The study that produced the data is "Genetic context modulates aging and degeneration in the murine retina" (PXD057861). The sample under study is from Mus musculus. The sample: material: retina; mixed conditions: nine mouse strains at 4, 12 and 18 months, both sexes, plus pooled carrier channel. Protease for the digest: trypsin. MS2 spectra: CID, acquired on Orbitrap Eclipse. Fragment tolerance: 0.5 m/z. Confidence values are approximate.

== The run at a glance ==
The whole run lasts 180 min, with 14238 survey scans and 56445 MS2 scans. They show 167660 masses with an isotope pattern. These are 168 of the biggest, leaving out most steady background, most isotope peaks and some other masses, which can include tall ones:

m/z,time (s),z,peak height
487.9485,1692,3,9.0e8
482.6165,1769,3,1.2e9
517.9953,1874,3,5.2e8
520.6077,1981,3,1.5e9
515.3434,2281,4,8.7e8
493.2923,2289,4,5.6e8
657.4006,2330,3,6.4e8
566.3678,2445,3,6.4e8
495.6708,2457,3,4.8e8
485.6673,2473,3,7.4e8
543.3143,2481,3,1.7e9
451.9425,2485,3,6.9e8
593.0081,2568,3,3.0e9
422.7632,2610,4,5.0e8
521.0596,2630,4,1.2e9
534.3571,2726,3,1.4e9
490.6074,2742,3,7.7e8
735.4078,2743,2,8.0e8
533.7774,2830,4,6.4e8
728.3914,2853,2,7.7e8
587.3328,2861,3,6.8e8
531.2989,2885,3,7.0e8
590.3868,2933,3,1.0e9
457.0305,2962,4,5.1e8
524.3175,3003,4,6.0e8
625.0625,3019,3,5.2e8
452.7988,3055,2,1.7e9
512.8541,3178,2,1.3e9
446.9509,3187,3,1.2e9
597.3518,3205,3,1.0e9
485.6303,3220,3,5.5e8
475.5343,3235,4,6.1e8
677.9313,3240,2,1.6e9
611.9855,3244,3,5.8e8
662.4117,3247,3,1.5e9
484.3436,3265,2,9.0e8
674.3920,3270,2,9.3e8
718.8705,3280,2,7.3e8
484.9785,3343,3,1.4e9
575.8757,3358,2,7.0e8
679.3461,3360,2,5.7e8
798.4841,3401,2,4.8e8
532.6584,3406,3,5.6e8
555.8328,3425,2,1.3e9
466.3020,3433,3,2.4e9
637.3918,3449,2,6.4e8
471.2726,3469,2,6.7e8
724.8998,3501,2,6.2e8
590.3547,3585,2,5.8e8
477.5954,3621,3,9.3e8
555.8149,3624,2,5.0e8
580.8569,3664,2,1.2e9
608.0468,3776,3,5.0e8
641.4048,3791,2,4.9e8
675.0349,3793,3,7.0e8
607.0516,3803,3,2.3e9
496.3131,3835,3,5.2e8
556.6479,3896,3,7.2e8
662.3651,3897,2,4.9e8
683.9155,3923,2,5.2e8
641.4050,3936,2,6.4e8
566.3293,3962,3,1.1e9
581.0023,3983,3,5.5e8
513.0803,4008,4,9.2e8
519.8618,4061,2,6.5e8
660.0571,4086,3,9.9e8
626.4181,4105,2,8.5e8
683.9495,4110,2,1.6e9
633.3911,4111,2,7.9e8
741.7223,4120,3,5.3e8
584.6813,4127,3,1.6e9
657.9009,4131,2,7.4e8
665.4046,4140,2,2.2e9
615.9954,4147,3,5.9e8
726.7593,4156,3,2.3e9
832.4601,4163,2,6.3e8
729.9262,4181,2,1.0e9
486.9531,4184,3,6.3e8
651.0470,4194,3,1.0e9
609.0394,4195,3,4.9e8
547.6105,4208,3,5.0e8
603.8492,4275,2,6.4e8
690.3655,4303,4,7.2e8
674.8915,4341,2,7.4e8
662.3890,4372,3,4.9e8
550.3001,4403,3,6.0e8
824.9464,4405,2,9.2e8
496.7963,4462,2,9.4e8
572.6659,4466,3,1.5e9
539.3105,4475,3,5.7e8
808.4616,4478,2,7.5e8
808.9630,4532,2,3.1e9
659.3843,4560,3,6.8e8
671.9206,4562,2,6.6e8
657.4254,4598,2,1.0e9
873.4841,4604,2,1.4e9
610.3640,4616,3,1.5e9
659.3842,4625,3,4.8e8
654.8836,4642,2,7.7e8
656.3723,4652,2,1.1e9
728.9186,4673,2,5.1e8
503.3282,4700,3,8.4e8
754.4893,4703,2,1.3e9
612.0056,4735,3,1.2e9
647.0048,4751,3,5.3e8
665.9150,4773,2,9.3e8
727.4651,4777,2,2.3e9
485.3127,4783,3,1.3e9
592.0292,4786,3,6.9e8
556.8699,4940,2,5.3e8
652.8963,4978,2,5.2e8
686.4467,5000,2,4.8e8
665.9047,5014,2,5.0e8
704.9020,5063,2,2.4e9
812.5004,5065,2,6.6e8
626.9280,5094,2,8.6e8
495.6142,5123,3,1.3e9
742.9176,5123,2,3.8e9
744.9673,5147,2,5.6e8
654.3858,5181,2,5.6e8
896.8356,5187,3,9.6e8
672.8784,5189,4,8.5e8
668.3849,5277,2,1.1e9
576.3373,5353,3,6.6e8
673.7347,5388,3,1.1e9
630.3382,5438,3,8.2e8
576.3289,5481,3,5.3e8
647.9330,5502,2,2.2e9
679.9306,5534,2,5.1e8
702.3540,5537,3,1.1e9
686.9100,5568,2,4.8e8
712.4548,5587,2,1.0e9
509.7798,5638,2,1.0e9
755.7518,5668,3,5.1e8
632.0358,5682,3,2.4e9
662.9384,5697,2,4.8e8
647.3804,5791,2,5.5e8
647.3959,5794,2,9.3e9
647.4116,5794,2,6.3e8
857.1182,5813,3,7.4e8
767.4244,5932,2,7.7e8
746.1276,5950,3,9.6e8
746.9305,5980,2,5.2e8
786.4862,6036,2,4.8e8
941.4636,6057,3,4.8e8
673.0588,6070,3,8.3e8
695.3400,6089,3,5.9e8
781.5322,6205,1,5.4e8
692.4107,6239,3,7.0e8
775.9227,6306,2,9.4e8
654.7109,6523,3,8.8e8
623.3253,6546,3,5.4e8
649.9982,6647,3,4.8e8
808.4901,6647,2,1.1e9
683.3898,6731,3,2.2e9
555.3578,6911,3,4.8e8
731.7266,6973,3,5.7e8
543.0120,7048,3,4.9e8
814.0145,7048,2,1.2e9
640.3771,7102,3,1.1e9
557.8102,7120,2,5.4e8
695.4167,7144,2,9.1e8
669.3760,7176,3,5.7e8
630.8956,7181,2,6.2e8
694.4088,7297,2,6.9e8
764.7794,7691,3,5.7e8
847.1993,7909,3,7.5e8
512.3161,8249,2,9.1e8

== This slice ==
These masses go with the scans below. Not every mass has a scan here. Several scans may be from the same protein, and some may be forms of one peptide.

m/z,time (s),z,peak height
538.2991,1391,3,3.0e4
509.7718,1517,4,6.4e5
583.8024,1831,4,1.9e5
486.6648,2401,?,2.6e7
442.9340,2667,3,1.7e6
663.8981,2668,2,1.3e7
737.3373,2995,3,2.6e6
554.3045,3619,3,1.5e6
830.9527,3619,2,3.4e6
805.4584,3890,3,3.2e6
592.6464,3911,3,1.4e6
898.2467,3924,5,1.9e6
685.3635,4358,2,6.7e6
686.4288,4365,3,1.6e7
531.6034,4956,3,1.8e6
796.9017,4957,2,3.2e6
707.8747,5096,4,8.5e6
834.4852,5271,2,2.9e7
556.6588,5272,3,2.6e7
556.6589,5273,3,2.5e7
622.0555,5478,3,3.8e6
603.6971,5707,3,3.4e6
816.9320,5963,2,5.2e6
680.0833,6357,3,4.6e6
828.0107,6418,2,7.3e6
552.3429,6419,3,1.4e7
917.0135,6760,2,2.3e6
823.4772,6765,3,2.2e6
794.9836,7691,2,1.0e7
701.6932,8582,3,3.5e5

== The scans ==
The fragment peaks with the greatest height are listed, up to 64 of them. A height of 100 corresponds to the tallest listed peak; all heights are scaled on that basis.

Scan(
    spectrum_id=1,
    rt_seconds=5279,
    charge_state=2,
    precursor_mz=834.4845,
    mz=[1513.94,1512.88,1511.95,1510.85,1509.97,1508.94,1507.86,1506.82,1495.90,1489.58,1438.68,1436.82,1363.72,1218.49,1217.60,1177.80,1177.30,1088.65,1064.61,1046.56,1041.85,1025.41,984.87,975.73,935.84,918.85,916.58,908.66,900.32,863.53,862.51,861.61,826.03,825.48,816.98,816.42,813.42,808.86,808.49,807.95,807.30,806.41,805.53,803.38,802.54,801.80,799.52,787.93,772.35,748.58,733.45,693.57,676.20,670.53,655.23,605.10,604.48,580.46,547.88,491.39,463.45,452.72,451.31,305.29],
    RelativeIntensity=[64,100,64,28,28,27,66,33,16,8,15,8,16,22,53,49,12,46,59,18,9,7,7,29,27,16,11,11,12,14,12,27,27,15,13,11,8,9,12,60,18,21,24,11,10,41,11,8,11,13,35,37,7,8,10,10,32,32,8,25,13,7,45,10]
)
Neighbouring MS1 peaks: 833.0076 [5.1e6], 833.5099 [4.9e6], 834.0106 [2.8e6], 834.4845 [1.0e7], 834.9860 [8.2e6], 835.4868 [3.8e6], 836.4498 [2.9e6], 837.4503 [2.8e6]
Leading candidate: (tmtpro)-WLEQNLEK(tmtpro)
Probability: 99%
Alternatives: n/a
Explained peaks: 451.31 (y1), 463.45 (a1), 491.39 (b1), 580.46 (y2), 604.48 (b2), 693.57 (y3), 733.45 (b3), 825.48 (parent-18^2+), 861.61 (b4), 862.51 (b4 isotope), 935.84 (y5), 975.73 (b5), 1064.61 (y6), 1088.65 (b6), 1177.80 (y7), 1217.60 (b7), 1218.49 (b7 isotope)

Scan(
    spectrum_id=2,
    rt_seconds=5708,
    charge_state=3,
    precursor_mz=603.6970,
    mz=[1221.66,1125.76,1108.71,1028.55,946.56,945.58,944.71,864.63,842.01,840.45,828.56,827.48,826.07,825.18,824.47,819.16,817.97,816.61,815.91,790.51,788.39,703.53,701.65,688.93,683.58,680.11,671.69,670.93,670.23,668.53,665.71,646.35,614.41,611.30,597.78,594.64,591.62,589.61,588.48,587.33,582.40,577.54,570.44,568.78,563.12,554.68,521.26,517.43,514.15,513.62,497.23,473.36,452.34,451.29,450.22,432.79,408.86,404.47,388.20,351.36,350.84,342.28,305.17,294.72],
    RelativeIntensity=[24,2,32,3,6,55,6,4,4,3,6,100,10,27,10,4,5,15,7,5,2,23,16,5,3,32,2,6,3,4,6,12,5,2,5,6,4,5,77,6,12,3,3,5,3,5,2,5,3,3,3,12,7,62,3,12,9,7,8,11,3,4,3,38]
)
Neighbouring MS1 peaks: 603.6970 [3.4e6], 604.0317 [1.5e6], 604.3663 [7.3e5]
Leading candidate: (tmtpro)-VLEGLEYLHK(tmtpro)
Probability: 99%
Alternatives: n/a
Explained peaks: 294.72 (y2^2+), 351.36 (y3^2+), 404.47 (b1), 408.86 (b5^2+), 432.79 (y4^2+), 451.29 (y1), 452.34 (y1 isotope), 473.36 (b6^2+), 517.43 (b2), 570.44 (y2-18), 582.40 (y7^2+), 588.48 (y2), 589.61 (y2 isotope), 646.35 (b3), 680.11 (b9^2+), 683.58 (y3-18), 701.65 (y3), 703.53 (b4 or y9^2+), 816.61 (b5), 864.63 (y4), 945.58 (b6), 946.56 (b6 isotope), 1108.71 (b7), 1221.66 (b8)

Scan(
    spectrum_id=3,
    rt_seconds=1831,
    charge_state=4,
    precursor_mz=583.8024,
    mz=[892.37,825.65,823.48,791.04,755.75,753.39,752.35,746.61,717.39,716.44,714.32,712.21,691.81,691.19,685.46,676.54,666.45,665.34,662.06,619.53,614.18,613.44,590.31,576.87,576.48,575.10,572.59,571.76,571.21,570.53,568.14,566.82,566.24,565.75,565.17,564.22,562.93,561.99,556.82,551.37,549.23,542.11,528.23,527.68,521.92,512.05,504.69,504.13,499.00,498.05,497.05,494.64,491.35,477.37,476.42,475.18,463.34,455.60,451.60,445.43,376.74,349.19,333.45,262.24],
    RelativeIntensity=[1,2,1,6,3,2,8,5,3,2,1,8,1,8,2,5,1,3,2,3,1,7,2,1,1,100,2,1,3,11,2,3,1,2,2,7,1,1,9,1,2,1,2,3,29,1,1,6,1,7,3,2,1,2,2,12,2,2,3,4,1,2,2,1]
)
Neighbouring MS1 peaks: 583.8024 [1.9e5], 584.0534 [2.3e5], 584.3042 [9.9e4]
Leading candidate: (tmtpro)-SAPK(tmtpro)EDDASASTSQSSR
Probability: 99%
Alternatives: n/a
Explained peaks: 349.19 (y3), 477.37 (y4), 497.05 (b4^2+), 564.22 (y5), 565.17 (y5 isotope), 665.34 (y6), 666.45 (y6 isotope), 676.54 (b7^2+), 712.21 (b8^2+), 752.35 (y7), 753.39 (y7 isotope), 791.04 (b10^2+)

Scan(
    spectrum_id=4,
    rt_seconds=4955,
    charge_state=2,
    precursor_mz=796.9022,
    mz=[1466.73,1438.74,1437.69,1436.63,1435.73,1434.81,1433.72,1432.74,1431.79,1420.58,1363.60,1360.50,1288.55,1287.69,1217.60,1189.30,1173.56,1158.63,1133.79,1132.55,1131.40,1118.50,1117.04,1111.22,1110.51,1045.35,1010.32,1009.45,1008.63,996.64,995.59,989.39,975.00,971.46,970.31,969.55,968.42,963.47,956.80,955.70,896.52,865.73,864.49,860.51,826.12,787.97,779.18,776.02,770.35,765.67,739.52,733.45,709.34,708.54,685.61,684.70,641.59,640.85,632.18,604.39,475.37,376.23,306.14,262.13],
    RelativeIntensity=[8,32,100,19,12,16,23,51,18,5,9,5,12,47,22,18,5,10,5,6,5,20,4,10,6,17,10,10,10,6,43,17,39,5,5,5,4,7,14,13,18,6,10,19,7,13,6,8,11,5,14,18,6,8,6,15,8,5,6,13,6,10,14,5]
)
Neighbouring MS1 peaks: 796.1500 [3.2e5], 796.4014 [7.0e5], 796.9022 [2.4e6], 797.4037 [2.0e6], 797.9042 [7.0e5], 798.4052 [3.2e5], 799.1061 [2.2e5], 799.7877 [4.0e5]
Leading candidate: (tmtpro)-AVEEYVYEMR
Probability: 99%
Alternatives: n/a
Explained peaks: 306.14 (y2), 376.23 (b1), 475.37 (b2), 604.39 (b3), 733.45 (b4), 787.97 (parent-18^2+), 860.51 (y6), 896.52 (b5), 989.39 (y7), 995.59 (b6), 996.64 (b6 isotope), 1118.50 (y8), 1158.63 (b7), 1217.60 (y9), 1287.69 (b8), 1288.55 (b8 isotope)

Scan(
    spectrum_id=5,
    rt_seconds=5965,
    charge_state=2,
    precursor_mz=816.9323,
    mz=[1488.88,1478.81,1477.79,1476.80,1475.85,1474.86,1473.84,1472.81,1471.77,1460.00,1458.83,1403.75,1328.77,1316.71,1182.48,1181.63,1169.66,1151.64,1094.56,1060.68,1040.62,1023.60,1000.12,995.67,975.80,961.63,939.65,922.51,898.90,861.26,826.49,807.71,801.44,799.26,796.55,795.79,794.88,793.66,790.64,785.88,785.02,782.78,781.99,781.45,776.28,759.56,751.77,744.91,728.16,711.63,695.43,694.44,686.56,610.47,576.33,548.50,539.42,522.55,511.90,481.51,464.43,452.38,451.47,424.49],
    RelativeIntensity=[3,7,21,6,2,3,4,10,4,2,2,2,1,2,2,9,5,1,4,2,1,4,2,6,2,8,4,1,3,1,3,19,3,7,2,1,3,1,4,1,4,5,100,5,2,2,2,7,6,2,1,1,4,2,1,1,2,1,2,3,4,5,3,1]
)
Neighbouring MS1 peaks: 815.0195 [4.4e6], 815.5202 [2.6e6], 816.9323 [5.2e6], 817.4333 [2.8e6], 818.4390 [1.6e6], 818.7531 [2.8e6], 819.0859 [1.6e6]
Leading candidate: (tmtpro)-FSATDLTEFAAR
Probability: 99%
Alternatives: n/a
Explained peaks: 452.38 (b1), 464.43 (y4), 539.42 (b2), 610.47 (b3), 826.49 (b5), 939.65 (b6), 1023.60 (y9), 1040.62 (b7), 1094.56 (y10), 1151.64 (b8-18), 1169.66 (b8), 1181.63 (y11), 1182.48 (y11 isotope), 1316.71 (b9), 1458.83 (b11), 1460.00 (b11 isotope)

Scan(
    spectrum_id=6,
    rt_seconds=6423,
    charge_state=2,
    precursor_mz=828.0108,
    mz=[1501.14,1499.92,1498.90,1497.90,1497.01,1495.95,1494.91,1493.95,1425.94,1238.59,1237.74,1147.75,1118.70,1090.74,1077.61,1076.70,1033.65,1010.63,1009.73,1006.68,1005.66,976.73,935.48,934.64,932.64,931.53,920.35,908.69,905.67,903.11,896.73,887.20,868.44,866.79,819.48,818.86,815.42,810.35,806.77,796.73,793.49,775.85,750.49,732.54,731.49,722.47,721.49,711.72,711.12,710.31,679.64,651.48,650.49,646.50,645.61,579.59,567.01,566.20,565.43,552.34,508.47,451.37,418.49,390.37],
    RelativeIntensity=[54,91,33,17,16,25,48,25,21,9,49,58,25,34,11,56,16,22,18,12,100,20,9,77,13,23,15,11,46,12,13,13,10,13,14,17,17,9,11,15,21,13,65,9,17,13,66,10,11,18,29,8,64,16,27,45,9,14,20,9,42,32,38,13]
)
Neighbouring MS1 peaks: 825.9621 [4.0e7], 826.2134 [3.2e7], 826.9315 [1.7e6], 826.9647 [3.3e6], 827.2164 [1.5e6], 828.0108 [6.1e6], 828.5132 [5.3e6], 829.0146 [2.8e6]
Leading candidate: (tmtpro)-LFNAALAAAGK(tmtpro)
Probability: 99%
Alternatives: n/a
Explained peaks: 390.37 (a1), 418.49 (b1), 451.37 (y1), 508.47 (y2), 565.43 (b2), 579.59 (y3), 650.49 (y4), 721.49 (y5), 750.49 (b4), 905.67 (y7), 934.64 (b6), 935.48 (b6 isotope), 976.73 (y8), 1005.66 (b7), 1006.68 (b7 isotope), 1076.70 (b8), 1077.61 (b8 isotope), 1090.74 (y9), 1147.75 (b9), 1237.74 (y10), 1238.59 (y10 isotope)

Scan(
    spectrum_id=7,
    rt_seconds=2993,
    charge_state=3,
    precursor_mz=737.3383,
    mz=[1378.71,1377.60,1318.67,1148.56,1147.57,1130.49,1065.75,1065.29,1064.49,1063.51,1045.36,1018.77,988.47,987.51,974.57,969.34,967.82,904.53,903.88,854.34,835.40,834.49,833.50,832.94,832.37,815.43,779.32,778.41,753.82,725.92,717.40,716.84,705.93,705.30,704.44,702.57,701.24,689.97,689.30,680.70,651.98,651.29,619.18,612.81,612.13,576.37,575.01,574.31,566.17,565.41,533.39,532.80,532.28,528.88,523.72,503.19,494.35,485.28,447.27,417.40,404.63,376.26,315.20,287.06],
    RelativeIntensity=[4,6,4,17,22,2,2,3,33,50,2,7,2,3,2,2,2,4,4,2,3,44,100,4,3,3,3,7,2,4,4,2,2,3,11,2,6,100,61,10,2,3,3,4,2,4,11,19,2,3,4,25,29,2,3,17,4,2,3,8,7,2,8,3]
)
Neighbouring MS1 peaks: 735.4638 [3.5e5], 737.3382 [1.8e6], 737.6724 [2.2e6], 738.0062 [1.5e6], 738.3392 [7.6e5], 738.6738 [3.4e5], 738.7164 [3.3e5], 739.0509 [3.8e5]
Leading candidate: (tmtpro)-AAEQEPGC(cam)PGMC(cam)DVQTR
Probability: 99%
Alternatives: n/a
Explained peaks: 376.26 (b1), 447.27 (b2), 485.28 (y4-18), 503.19 (y4), 532.28 (y9^2+), 565.41 (b8-18^2+), 574.31 (b8^2+), 576.37 (b3), 651.29 (b10^2+), 680.70 (y12-18^2+ or y12-17^2+), 689.30 (y12^2+), 704.44 (b4), 705.30 (b4 isotope), 716.84 (b11^2+), 778.41 (y6), 779.32 (y6 isotope), 815.43 (b5-18), 833.50 (b5), 834.49 (b5 isotope), 854.34 (b13^2+), 903.88 (b14^2+), 987.51 (b7), 988.47 (b7 isotope), 1063.51 (y9), 1064.49 (y9 isotope), 1147.57 (b8), 1148.56 (b8 isotope), 1377.60 (y12), 1378.71 (y12 isotope)

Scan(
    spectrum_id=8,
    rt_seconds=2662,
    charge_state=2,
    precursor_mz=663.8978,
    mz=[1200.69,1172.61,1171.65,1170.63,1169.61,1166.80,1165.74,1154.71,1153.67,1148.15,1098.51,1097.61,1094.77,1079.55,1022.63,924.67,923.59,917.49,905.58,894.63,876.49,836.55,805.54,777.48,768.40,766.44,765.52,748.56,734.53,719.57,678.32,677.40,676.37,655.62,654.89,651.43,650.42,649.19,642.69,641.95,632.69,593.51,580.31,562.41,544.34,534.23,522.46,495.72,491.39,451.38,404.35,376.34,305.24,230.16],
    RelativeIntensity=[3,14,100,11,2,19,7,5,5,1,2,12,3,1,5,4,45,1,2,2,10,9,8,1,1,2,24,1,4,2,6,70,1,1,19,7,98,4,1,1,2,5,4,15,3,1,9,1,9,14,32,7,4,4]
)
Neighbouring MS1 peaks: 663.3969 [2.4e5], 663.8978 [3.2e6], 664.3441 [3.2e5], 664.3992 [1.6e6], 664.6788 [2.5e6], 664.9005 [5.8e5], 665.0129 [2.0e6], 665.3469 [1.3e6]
Leading candidate: (tmtpro)-VSADGAAK(tmtpro)
Probability: 99%
Alternatives: n/a
Explained peaks: 376.34 (a1), 404.35 (b1), 451.38 (y1), 491.39 (b2), 522.46 (y2), 544.34 (b3-18), 562.41 (b3), 593.51 (y3), 650.42 (y4), 651.43 (y4 isotope), 654.89 (parent-18^2+), 677.40 (b4), 678.32 (b4 isotope), 734.53 (b5), 765.52 (y5), 766.44 (y5 isotope), 805.54 (b6), 836.55 (y6), 876.49 (b7), 905.58 (y7-18), 923.59 (y7), 924.67 (y7 isotope)

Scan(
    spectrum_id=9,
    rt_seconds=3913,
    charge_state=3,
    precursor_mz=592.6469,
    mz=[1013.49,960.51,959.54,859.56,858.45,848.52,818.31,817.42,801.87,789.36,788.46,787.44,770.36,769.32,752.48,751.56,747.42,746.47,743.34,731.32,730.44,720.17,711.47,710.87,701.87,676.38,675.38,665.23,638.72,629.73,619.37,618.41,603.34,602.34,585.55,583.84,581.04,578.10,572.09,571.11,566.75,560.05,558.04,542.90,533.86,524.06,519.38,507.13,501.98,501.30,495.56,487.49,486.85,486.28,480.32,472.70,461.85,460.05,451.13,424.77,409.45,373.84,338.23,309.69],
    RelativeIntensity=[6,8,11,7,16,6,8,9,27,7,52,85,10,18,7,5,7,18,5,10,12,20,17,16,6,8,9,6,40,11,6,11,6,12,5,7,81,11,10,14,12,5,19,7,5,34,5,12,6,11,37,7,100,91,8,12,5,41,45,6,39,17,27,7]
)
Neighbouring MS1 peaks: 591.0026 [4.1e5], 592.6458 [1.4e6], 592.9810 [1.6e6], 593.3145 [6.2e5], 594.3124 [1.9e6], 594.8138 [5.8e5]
Leading candidate: (tmtpro)-DVVGAATAGQTYYR
Probability: 99%
Alternatives: n/a
Explained peaks: 338.23 (y2), 409.45 (b6^2+), 460.05 (b7^2+), 480.32 (y8^2+), 486.28 (b8-18^2+), 495.56 (b8^2+), 501.30 (y3), 519.38 (b2), 524.06 (b9^2+), 602.34 (y4), 603.34 (y4 isotope), 618.41 (b3), 638.72 (b11^2+), 675.38 (b4), 710.87 (b12-18^2+), 720.17 (b12^2+), 730.44 (y5), 746.47 (b5), 747.42 (b5 isotope), 769.32 (y6-18), 787.44 (y6), 788.46 (y6 isotope), 817.42 (b6), 858.45 (y7), 859.56 (y7 isotope), 959.54 (y8), 960.51 (y8 isotope), 1013.49 (y9-17)

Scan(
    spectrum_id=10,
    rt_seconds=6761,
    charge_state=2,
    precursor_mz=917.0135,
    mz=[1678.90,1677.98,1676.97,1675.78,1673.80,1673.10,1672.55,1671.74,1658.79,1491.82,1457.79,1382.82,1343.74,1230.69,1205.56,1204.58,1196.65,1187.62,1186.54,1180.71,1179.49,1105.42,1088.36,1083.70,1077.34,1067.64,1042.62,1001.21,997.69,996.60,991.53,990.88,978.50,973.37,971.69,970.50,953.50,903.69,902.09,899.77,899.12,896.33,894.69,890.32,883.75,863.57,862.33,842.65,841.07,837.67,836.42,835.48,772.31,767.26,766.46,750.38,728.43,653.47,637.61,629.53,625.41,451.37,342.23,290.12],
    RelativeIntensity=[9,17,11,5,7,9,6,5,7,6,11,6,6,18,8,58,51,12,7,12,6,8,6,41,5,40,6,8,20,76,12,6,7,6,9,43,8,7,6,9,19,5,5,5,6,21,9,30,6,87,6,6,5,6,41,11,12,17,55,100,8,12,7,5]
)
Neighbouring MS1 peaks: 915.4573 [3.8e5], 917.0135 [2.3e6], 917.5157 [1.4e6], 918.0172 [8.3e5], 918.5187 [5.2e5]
Leading candidate: (tmtpro)-ANYLAPFDWK(tmtpro)
Probability: 99%
Alternatives: n/a
Explained peaks: 451.37 (y1), 625.41 (a3), 637.61 (y2), 653.47 (b3), 766.46 (b4), 767.26 (b4 isotope), 837.67 (b5), 978.50 (y5-18), 996.60 (y5), 997.69 (y5 isotope), 1067.64 (y6), 1180.71 (y7), 1196.65 (b8), 1343.74 (y8), 1382.82 (b9), 1457.79 (y9)

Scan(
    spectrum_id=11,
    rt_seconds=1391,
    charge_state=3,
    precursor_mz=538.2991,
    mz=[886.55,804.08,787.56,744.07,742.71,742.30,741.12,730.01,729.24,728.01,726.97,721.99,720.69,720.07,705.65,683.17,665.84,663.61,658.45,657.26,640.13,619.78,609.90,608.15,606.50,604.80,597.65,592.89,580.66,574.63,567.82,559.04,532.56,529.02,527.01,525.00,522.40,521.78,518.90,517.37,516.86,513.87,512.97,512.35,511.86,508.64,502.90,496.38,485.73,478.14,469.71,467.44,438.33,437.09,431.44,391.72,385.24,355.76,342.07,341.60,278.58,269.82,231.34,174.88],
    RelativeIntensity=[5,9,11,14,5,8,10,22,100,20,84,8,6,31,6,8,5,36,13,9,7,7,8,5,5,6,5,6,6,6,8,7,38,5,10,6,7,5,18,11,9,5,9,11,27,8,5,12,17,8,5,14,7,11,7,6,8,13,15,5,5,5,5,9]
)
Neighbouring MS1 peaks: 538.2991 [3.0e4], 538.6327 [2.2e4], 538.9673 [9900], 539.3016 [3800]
Leading candidate: (tmtpro)-RHEVEQQNIR
Probability: 98%
Alternatives: n/a
Explained peaks: 512.35 (y4-18), 532.56 (parent-18^3+), 606.50 (b7^2+), 658.45 (y5), 663.61 (b8^2+), 720.07 (b9^2+), 787.56 (y6), 886.55 (y7)

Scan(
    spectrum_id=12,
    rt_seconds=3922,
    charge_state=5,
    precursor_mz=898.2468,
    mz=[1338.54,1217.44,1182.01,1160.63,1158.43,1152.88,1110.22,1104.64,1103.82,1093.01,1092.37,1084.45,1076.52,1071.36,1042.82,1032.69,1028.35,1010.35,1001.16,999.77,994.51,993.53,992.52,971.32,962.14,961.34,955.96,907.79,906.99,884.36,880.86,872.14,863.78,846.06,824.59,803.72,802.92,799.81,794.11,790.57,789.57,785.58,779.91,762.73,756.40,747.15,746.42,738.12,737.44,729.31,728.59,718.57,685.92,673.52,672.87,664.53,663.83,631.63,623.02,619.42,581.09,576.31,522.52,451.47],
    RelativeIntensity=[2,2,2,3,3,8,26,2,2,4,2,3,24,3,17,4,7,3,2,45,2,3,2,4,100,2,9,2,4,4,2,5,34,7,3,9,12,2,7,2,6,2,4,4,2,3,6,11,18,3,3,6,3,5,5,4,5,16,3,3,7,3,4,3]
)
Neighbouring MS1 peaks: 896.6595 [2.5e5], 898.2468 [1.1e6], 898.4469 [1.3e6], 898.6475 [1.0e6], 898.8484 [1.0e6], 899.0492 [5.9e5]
Leading candidate: (tmtpro)-QADVADQQTTELPAEN(deam)GETENQSPASEEEK(tmtpro)EAK(tmtpro)
Probability: 55%
Alternatives: (tmtpro)-QADVADQQTTELPAENGETEN(deam)QSPASEEEK(tmtpro)EAK(tmtpro) (15%)
Positional isomers that this scan does not fully resolve.
Explained peaks, taking the likeliest candidate: 451.47 (y1), 619.42 (b3), 631.63 (b9^2+), 718.57 (b4), 789.57 (b5), 790.57 (b5 isotope), 802.92 (b12^2+), 863.78 (y10^2+), 955.96 (y21-18^3+), 962.14 (y21^3+), 999.77 (y22^3+), 1032.69 (b7), 1042.82 (y23^3+), 1076.52 (y24^3+), 1110.22 (y25^3+), 1152.88 (b19^2+ or y26^3+), 1160.63 (b8)

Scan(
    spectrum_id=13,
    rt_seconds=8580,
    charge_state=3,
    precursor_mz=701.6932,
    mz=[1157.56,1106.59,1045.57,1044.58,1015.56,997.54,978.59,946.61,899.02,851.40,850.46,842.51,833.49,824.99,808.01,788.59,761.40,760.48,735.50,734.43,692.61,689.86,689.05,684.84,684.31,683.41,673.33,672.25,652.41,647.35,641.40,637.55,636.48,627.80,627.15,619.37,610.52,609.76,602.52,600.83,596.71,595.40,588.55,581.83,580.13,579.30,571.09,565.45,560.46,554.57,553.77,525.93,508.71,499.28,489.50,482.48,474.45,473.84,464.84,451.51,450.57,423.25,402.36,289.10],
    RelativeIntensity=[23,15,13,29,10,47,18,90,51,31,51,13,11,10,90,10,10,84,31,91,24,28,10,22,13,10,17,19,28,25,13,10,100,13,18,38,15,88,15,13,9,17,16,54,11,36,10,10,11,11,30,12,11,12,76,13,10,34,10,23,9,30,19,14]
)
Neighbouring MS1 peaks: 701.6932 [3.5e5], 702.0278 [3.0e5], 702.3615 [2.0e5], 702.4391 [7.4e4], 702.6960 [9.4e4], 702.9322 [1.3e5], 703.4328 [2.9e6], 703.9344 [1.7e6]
Leading candidate: (tmtpro)-NLDLWC(cam)FDVFSLNR
Probability: 99%
Alternatives: n/a
Explained peaks: 289.10 (y2), 402.36 (y3), 489.50 (y4), 499.28 (y8^2+), 579.30 (y9^2+), 619.37 (a3), 636.48 (y5), 637.55 (y5 isotope), 647.35 (b3), 672.25 (y10^2+), 684.84 (b8^2+), 734.43 (b9^2+), 760.48 (b4), 761.40 (b4 isotope), 808.01 (b10^2+), 850.46 (y7), 899.02 (b12-18^2+), 946.61 (b5), 997.54 (y8), 1106.59 (b6), 1157.56 (y9)

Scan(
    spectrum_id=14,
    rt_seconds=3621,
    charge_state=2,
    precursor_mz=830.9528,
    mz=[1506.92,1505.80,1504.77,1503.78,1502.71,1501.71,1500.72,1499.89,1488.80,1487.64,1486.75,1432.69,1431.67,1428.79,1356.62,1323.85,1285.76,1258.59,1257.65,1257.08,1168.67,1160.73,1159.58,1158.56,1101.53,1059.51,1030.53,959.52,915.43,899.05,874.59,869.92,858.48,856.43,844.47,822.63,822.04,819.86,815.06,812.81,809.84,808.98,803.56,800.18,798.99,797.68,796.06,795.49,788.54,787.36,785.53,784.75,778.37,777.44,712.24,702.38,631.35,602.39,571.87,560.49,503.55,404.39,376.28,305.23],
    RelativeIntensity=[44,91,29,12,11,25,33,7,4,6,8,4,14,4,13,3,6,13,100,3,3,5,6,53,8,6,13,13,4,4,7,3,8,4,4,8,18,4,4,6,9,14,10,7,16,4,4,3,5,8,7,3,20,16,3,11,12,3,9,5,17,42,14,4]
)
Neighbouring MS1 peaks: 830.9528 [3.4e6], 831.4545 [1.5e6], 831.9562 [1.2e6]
Against scan 9, the neutral mass is about 115.03 Da lighter. Recurring here: that scan's y4, y6, y7 and y8. Shifted by that mass: scan 9's b2 to 404.39 (b1 here), b3 to 503.55 (b2 here), b4 to 560.49 (b3 here), b5 to 631.35 (b4 here), b6 to 702.38 (b5 here).
Leading candidate: (tmtpro)-VVGAATAGQTYYR
Probability: 99%
Alternatives: n/a
Explained peaks: 376.28 (a1), 404.39 (b1), 503.55 (b2), 560.49 (b3), 602.39 (y4), 631.35 (b4), 702.38 (b5), 785.53 (b6-18), 787.36 (y6), 788.54 (y6 isotope), 803.56 (b6), 822.04 (parent-18^2+), 858.48 (y7), 874.59 (b7), 959.52 (y8), 1030.53 (y9), 1059.51 (b9), 1101.53 (y10), 1158.56 (y11), 1159.58 (y11 isotope), 1160.73 (b10), 1257.65 (y12), 1258.59 (y12 isotope), 1323.85 (b11), 1486.75 (b12), 1487.64 (b12 isotope)

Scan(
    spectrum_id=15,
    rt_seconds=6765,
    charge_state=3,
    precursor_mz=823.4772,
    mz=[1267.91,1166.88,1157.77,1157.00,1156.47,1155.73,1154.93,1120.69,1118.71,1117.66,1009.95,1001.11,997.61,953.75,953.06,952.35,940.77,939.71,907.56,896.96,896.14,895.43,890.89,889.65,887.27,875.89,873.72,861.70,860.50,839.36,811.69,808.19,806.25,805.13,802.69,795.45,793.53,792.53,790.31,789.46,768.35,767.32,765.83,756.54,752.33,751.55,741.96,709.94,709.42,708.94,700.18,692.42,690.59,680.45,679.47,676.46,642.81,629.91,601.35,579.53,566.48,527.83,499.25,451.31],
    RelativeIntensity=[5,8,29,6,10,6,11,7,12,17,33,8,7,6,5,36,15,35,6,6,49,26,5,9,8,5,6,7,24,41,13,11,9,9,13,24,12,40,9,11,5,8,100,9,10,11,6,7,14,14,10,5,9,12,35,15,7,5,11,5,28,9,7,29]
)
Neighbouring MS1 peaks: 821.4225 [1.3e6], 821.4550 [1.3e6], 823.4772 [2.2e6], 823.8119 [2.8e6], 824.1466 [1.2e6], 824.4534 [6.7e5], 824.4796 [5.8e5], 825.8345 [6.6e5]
Leading candidate: (tmtpro)-TANVVAHGFTNLFILDK(tmtpro)
Probability: 99%
Alternatives: n/a
Explained peaks: 451.31 (y1), 499.25 (b7^2+), 527.83 (b8^2+), 566.48 (y2), 601.35 (b9^2+), 679.47 (y3), 680.45 (y3 isotope), 708.94 (b11^2+), 756.54 (b12-18^2+), 765.83 (b12^2+), 789.46 (b5), 792.53 (y4), 793.53 (y4 isotope), 805.13 (y11^2+), 839.36 (b13^2+), 860.50 (b6), 895.43 (b14^2+), 939.71 (y14^2+ or y5), 952.35 (b15^2+), 997.61 (b7), 1009.95 (b16^2+), 1267.91 (y8)

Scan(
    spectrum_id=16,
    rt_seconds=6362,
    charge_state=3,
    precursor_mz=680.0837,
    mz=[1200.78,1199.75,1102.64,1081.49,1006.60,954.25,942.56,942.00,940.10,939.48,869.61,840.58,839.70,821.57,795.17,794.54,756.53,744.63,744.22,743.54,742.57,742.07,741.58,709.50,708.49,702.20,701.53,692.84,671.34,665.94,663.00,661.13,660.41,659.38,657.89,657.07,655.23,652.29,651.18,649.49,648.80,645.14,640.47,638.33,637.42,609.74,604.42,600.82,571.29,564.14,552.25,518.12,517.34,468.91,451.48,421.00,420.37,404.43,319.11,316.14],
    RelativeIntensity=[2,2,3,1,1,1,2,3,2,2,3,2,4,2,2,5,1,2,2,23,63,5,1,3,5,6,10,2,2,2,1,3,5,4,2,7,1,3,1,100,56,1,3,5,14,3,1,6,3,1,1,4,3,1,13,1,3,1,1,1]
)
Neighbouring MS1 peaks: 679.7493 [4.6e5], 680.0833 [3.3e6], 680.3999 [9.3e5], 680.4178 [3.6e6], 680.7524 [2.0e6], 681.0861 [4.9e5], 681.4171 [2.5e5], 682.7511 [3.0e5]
Leading candidate: (tmtpro)-VLPQPPPPSLAWK(tmtpro)
Probability: 99%
Alternatives: n/a
Explained peaks: 451.48 (y1), 637.42 (y2), 638.33 (y2 isotope), 648.80 (y9^2+), 657.07 (b10-18^2+), 701.53 (b11^2+), 708.49 (y3), 742.57 (b4), 743.54 (b4 isotope), 794.54 (b12^2+), 839.70 (b5), 840.58 (b5 isotope), 1102.64 (y7), 1200.78 (b9-17)

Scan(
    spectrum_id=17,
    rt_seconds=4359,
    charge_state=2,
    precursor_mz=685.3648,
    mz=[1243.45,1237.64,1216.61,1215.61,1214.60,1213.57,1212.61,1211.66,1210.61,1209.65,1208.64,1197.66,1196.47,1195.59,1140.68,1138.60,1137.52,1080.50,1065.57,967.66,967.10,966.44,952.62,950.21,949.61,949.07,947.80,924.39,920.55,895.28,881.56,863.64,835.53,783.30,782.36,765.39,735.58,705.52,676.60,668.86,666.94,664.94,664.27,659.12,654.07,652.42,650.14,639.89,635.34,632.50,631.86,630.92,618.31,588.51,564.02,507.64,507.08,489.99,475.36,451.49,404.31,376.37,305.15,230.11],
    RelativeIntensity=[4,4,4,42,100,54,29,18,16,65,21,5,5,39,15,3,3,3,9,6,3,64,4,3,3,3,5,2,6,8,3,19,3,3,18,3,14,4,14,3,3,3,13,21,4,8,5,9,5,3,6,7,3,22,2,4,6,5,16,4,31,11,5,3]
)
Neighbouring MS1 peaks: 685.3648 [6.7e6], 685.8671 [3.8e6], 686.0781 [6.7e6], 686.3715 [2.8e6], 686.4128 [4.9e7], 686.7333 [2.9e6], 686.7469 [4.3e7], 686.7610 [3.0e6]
Leading candidate: (tmtpro)-VALFQGC(cam)DR
Probability: 99%
Alternatives: n/a
Explained peaks: 376.37 (a1), 404.31 (b1), 475.36 (b2), 588.51 (b3), 618.31 (y5-17), 635.34 (y5), 676.60 (parent-18^2+), 735.58 (b4), 765.39 (y6-17), 782.36 (y6), 783.30 (y6 isotope), 835.53 (a5), 863.64 (b5), 895.28 (y7), 920.55 (b6), 966.44 (y8), 1080.50 (b7), 1195.59 (b8), 1196.47 (b8 isotope)

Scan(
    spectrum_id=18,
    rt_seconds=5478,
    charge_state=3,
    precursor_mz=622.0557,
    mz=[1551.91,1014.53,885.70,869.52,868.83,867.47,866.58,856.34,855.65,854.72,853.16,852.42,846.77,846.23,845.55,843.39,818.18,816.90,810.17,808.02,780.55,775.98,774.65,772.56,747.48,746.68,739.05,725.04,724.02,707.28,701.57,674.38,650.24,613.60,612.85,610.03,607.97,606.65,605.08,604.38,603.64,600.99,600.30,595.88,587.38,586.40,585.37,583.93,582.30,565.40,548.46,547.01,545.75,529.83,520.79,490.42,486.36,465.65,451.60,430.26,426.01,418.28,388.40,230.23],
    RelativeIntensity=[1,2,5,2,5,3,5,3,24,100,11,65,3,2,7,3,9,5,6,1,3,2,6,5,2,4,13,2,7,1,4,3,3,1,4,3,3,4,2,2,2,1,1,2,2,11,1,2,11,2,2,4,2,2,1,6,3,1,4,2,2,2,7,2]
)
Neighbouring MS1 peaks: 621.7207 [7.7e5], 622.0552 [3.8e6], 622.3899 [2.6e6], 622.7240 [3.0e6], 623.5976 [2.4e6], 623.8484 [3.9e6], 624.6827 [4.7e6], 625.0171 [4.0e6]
Leading candidate: (tmtpro)-LK(tmtpro)ELAALEAAAR
Probability: 99%
Alternatives: n/a
Explained peaks: 388.40 (y4), 418.28 (b1), 490.42 (b3^2+), 547.01 (b4^2+), 582.30 (b5^2+), 701.57 (y7), 724.02 (y11^2+), 739.05 (b8^2+), 772.56 (y8), 774.65 (b9^2+), 810.17 (b10^2+), 845.55 (b11^2+), 885.70 (y9)

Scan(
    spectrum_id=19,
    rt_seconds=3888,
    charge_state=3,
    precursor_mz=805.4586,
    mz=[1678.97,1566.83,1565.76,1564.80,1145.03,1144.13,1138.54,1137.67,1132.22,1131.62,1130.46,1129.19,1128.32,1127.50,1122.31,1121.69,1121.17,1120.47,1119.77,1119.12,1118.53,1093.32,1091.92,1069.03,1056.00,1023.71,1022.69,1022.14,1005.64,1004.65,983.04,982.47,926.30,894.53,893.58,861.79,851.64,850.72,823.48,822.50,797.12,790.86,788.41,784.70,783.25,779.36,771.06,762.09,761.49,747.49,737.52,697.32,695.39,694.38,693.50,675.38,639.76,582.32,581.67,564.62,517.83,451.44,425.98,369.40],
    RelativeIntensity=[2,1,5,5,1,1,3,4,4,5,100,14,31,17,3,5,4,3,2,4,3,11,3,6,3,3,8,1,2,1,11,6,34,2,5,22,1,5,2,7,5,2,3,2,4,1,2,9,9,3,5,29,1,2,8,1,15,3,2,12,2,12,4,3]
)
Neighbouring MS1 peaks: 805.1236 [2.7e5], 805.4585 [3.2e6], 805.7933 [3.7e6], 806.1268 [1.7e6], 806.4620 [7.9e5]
Leading candidate: (tmtpro)-K(tmtpro)LPSQDDEAEELK(tmtpro)
Probability: 99%
Alternatives: n/a
Explained peaks: 369.40 (b1^2+), 425.98 (b2^2+), 451.44 (y1), 564.62 (y2), 639.76 (b6^2+), 693.50 (y3), 694.38 (y3 isotope), 697.32 (b7^2+), 737.52 (b1), 761.49 (b8^2+), 783.25 (y11^2+), 797.12 (b9^2+), 822.50 (y4), 823.48 (y4 isotope), 850.72 (b2), 851.64 (b2 isotope), 861.79 (b10^2+), 893.58 (y5), 894.53 (y5 isotope), 926.30 (b11^2+), 982.47 (b12^2+), 1022.69 (y6), 1023.71 (y6 isotope), 1137.67 (y7), 1138.54 (y7 isotope), 1564.80 (y11), 1565.76 (y11 isotope)

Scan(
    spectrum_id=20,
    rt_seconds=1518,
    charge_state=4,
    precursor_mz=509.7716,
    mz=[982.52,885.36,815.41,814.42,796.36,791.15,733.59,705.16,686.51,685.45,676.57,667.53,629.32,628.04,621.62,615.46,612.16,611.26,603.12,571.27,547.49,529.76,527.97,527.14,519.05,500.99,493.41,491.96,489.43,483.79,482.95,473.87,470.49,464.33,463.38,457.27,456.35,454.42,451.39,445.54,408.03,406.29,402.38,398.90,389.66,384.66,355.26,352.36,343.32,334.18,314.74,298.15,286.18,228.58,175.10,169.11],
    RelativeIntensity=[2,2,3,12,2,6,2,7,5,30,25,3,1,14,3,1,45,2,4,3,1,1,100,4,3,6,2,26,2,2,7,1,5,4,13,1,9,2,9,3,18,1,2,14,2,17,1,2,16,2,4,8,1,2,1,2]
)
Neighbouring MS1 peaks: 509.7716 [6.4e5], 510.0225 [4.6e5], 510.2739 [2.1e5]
Leading candidate: (tmtpro)-TSK(tmtpro)EPAEGGDGSHR
Probability: 99%
Alternatives: n/a
Explained peaks: 314.74 (y6^2+), 343.32 (y7^2+), 398.90 (y8-18^2+), 408.03 (y8^2+), 456.35 (y4), 457.27 (y4 isotope), 463.38 (b3^2+), 482.95 (y10-18^2+), 491.96 (y10^2+), 493.41 (b2), 527.97 (b4^2+), 571.27 (y5), 612.16 (b6^2+), 676.57 (b7^2+), 685.45 (y7), 686.51 (y7 isotope), 705.16 (b8^2+), 733.59 (b9^2+), 791.15 (b10^2+), 796.36 (y8-18), 814.42 (y8), 815.41 (y8 isotope), 982.52 (y10)

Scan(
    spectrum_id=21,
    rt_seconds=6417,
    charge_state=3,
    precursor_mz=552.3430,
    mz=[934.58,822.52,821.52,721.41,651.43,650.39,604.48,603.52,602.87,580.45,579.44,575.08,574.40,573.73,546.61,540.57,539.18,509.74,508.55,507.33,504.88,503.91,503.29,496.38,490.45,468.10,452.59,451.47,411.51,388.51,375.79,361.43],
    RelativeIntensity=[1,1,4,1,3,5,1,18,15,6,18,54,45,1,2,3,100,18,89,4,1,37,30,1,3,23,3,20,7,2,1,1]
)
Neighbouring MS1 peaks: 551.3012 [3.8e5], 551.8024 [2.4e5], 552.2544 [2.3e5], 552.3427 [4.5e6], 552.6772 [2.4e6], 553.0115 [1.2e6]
The same neutral mass as scan 6, in a different charge state and at about the same time. Shared peaks include that scan's b6, y1, y2, y3 and y4.
Leading candidate: (tmtpro)-LFNAALAAAGK(tmtpro)
Probability: 99%
Alternatives: n/a
Explained peaks: 411.51 (b5^2+), 451.47 (y1), 452.59 (y1 isotope), 468.10 (b6^2+), 490.45 (y2-18), 503.29 (b7^2+), 508.55 (y2), 509.74 (y2 isotope), 539.18 (b8^2+), 574.40 (b9^2+), 579.44 (y3), 580.45 (y3 isotope), 602.87 (b10^2+), 650.39 (y4), 821.52 (b5), 822.52 (b5 isotope), 934.58 (b6)

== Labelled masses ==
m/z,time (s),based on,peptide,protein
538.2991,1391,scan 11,(tmtpro)-RHEVEQQNIR,Taok3
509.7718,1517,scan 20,(tmtpro)-TSK(tmtpro)EPAEGGDGSHR,Vat1l
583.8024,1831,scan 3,(tmtpro)-SAPK(tmtpro)EDDASASTSQSSR,Eif4b
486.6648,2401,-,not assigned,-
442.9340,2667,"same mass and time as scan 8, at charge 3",(tmtpro)-VSADGAAK(tmtpro),Hmgn1
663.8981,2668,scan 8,(tmtpro)-VSADGAAK(tmtpro),Hmgn1
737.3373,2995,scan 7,(tmtpro)-AAEQEPGC(cam)PGMC(cam)DVQTR,a variant or close relative of Cngb1
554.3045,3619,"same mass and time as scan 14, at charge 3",(tmtpro)-VVGAATAGQTYYR,Cngb1
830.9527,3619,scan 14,(tmtpro)-VVGAATAGQTYYR,Cngb1
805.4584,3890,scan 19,(tmtpro)-K(tmtpro)LPSQDDEAEELK(tmtpro),Cngb1
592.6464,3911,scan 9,(tmtpro)-DVVGAATAGQTYYR,Cngb1
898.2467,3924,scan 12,(tmtpro)-QADVADQQTTELPAEN(deam)GETENQSPASEEEK(tmtpro)EAK(tmtpro) (uncertain),"Hmgn1, if the peptide is right"
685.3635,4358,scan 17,(tmtpro)-VALFQGC(cam)DR,Cngb1
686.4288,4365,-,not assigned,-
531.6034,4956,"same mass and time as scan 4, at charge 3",(tmtpro)-AVEEYVYEMR,Hspa4
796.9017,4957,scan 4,(tmtpro)-AVEEYVYEMR,Hspa4
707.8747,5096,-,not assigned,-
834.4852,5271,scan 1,(tmtpro)-WLEQNLEK(tmtpro),Cngb1
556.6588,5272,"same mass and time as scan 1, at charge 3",(tmtpro)-WLEQNLEK(tmtpro),Cngb1
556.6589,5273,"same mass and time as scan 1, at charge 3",(tmtpro)-WLEQNLEK(tmtpro),Cngb1
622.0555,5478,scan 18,(tmtpro)-LK(tmtpro)ELAALEAAAR,Cngb1
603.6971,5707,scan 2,(tmtpro)-VLEGLEYLHK(tmtpro),Oxsr1
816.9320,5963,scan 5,(tmtpro)-FSATDLTEFAAR,Acaa2
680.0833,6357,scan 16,(tmtpro)-VLPQPPPPSLAWK(tmtpro),Cngb1
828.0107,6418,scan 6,(tmtpro)-LFNAALAAAGK(tmtpro),Cngb1
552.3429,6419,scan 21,(tmtpro)-LFNAALAAAGK(tmtpro),Cngb1
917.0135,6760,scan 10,(tmtpro)-ANYLAPFDWK(tmtpro),Bbs4
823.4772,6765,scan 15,(tmtpro)-TANVVAHGFTNLFILDK(tmtpro),Cngb1
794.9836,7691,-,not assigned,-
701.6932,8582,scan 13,(tmtpro)-NLDLWC(cam)FDVFSLNR,Pde1b

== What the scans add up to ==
- Scans 1, 6, 7, 9, 14, 15, 16, 17, 18, 19 and 21: 10 peptides of Cyclic nucleotide-gated channel beta-1 (Cngb1, E1AZ71) or of its close relatives.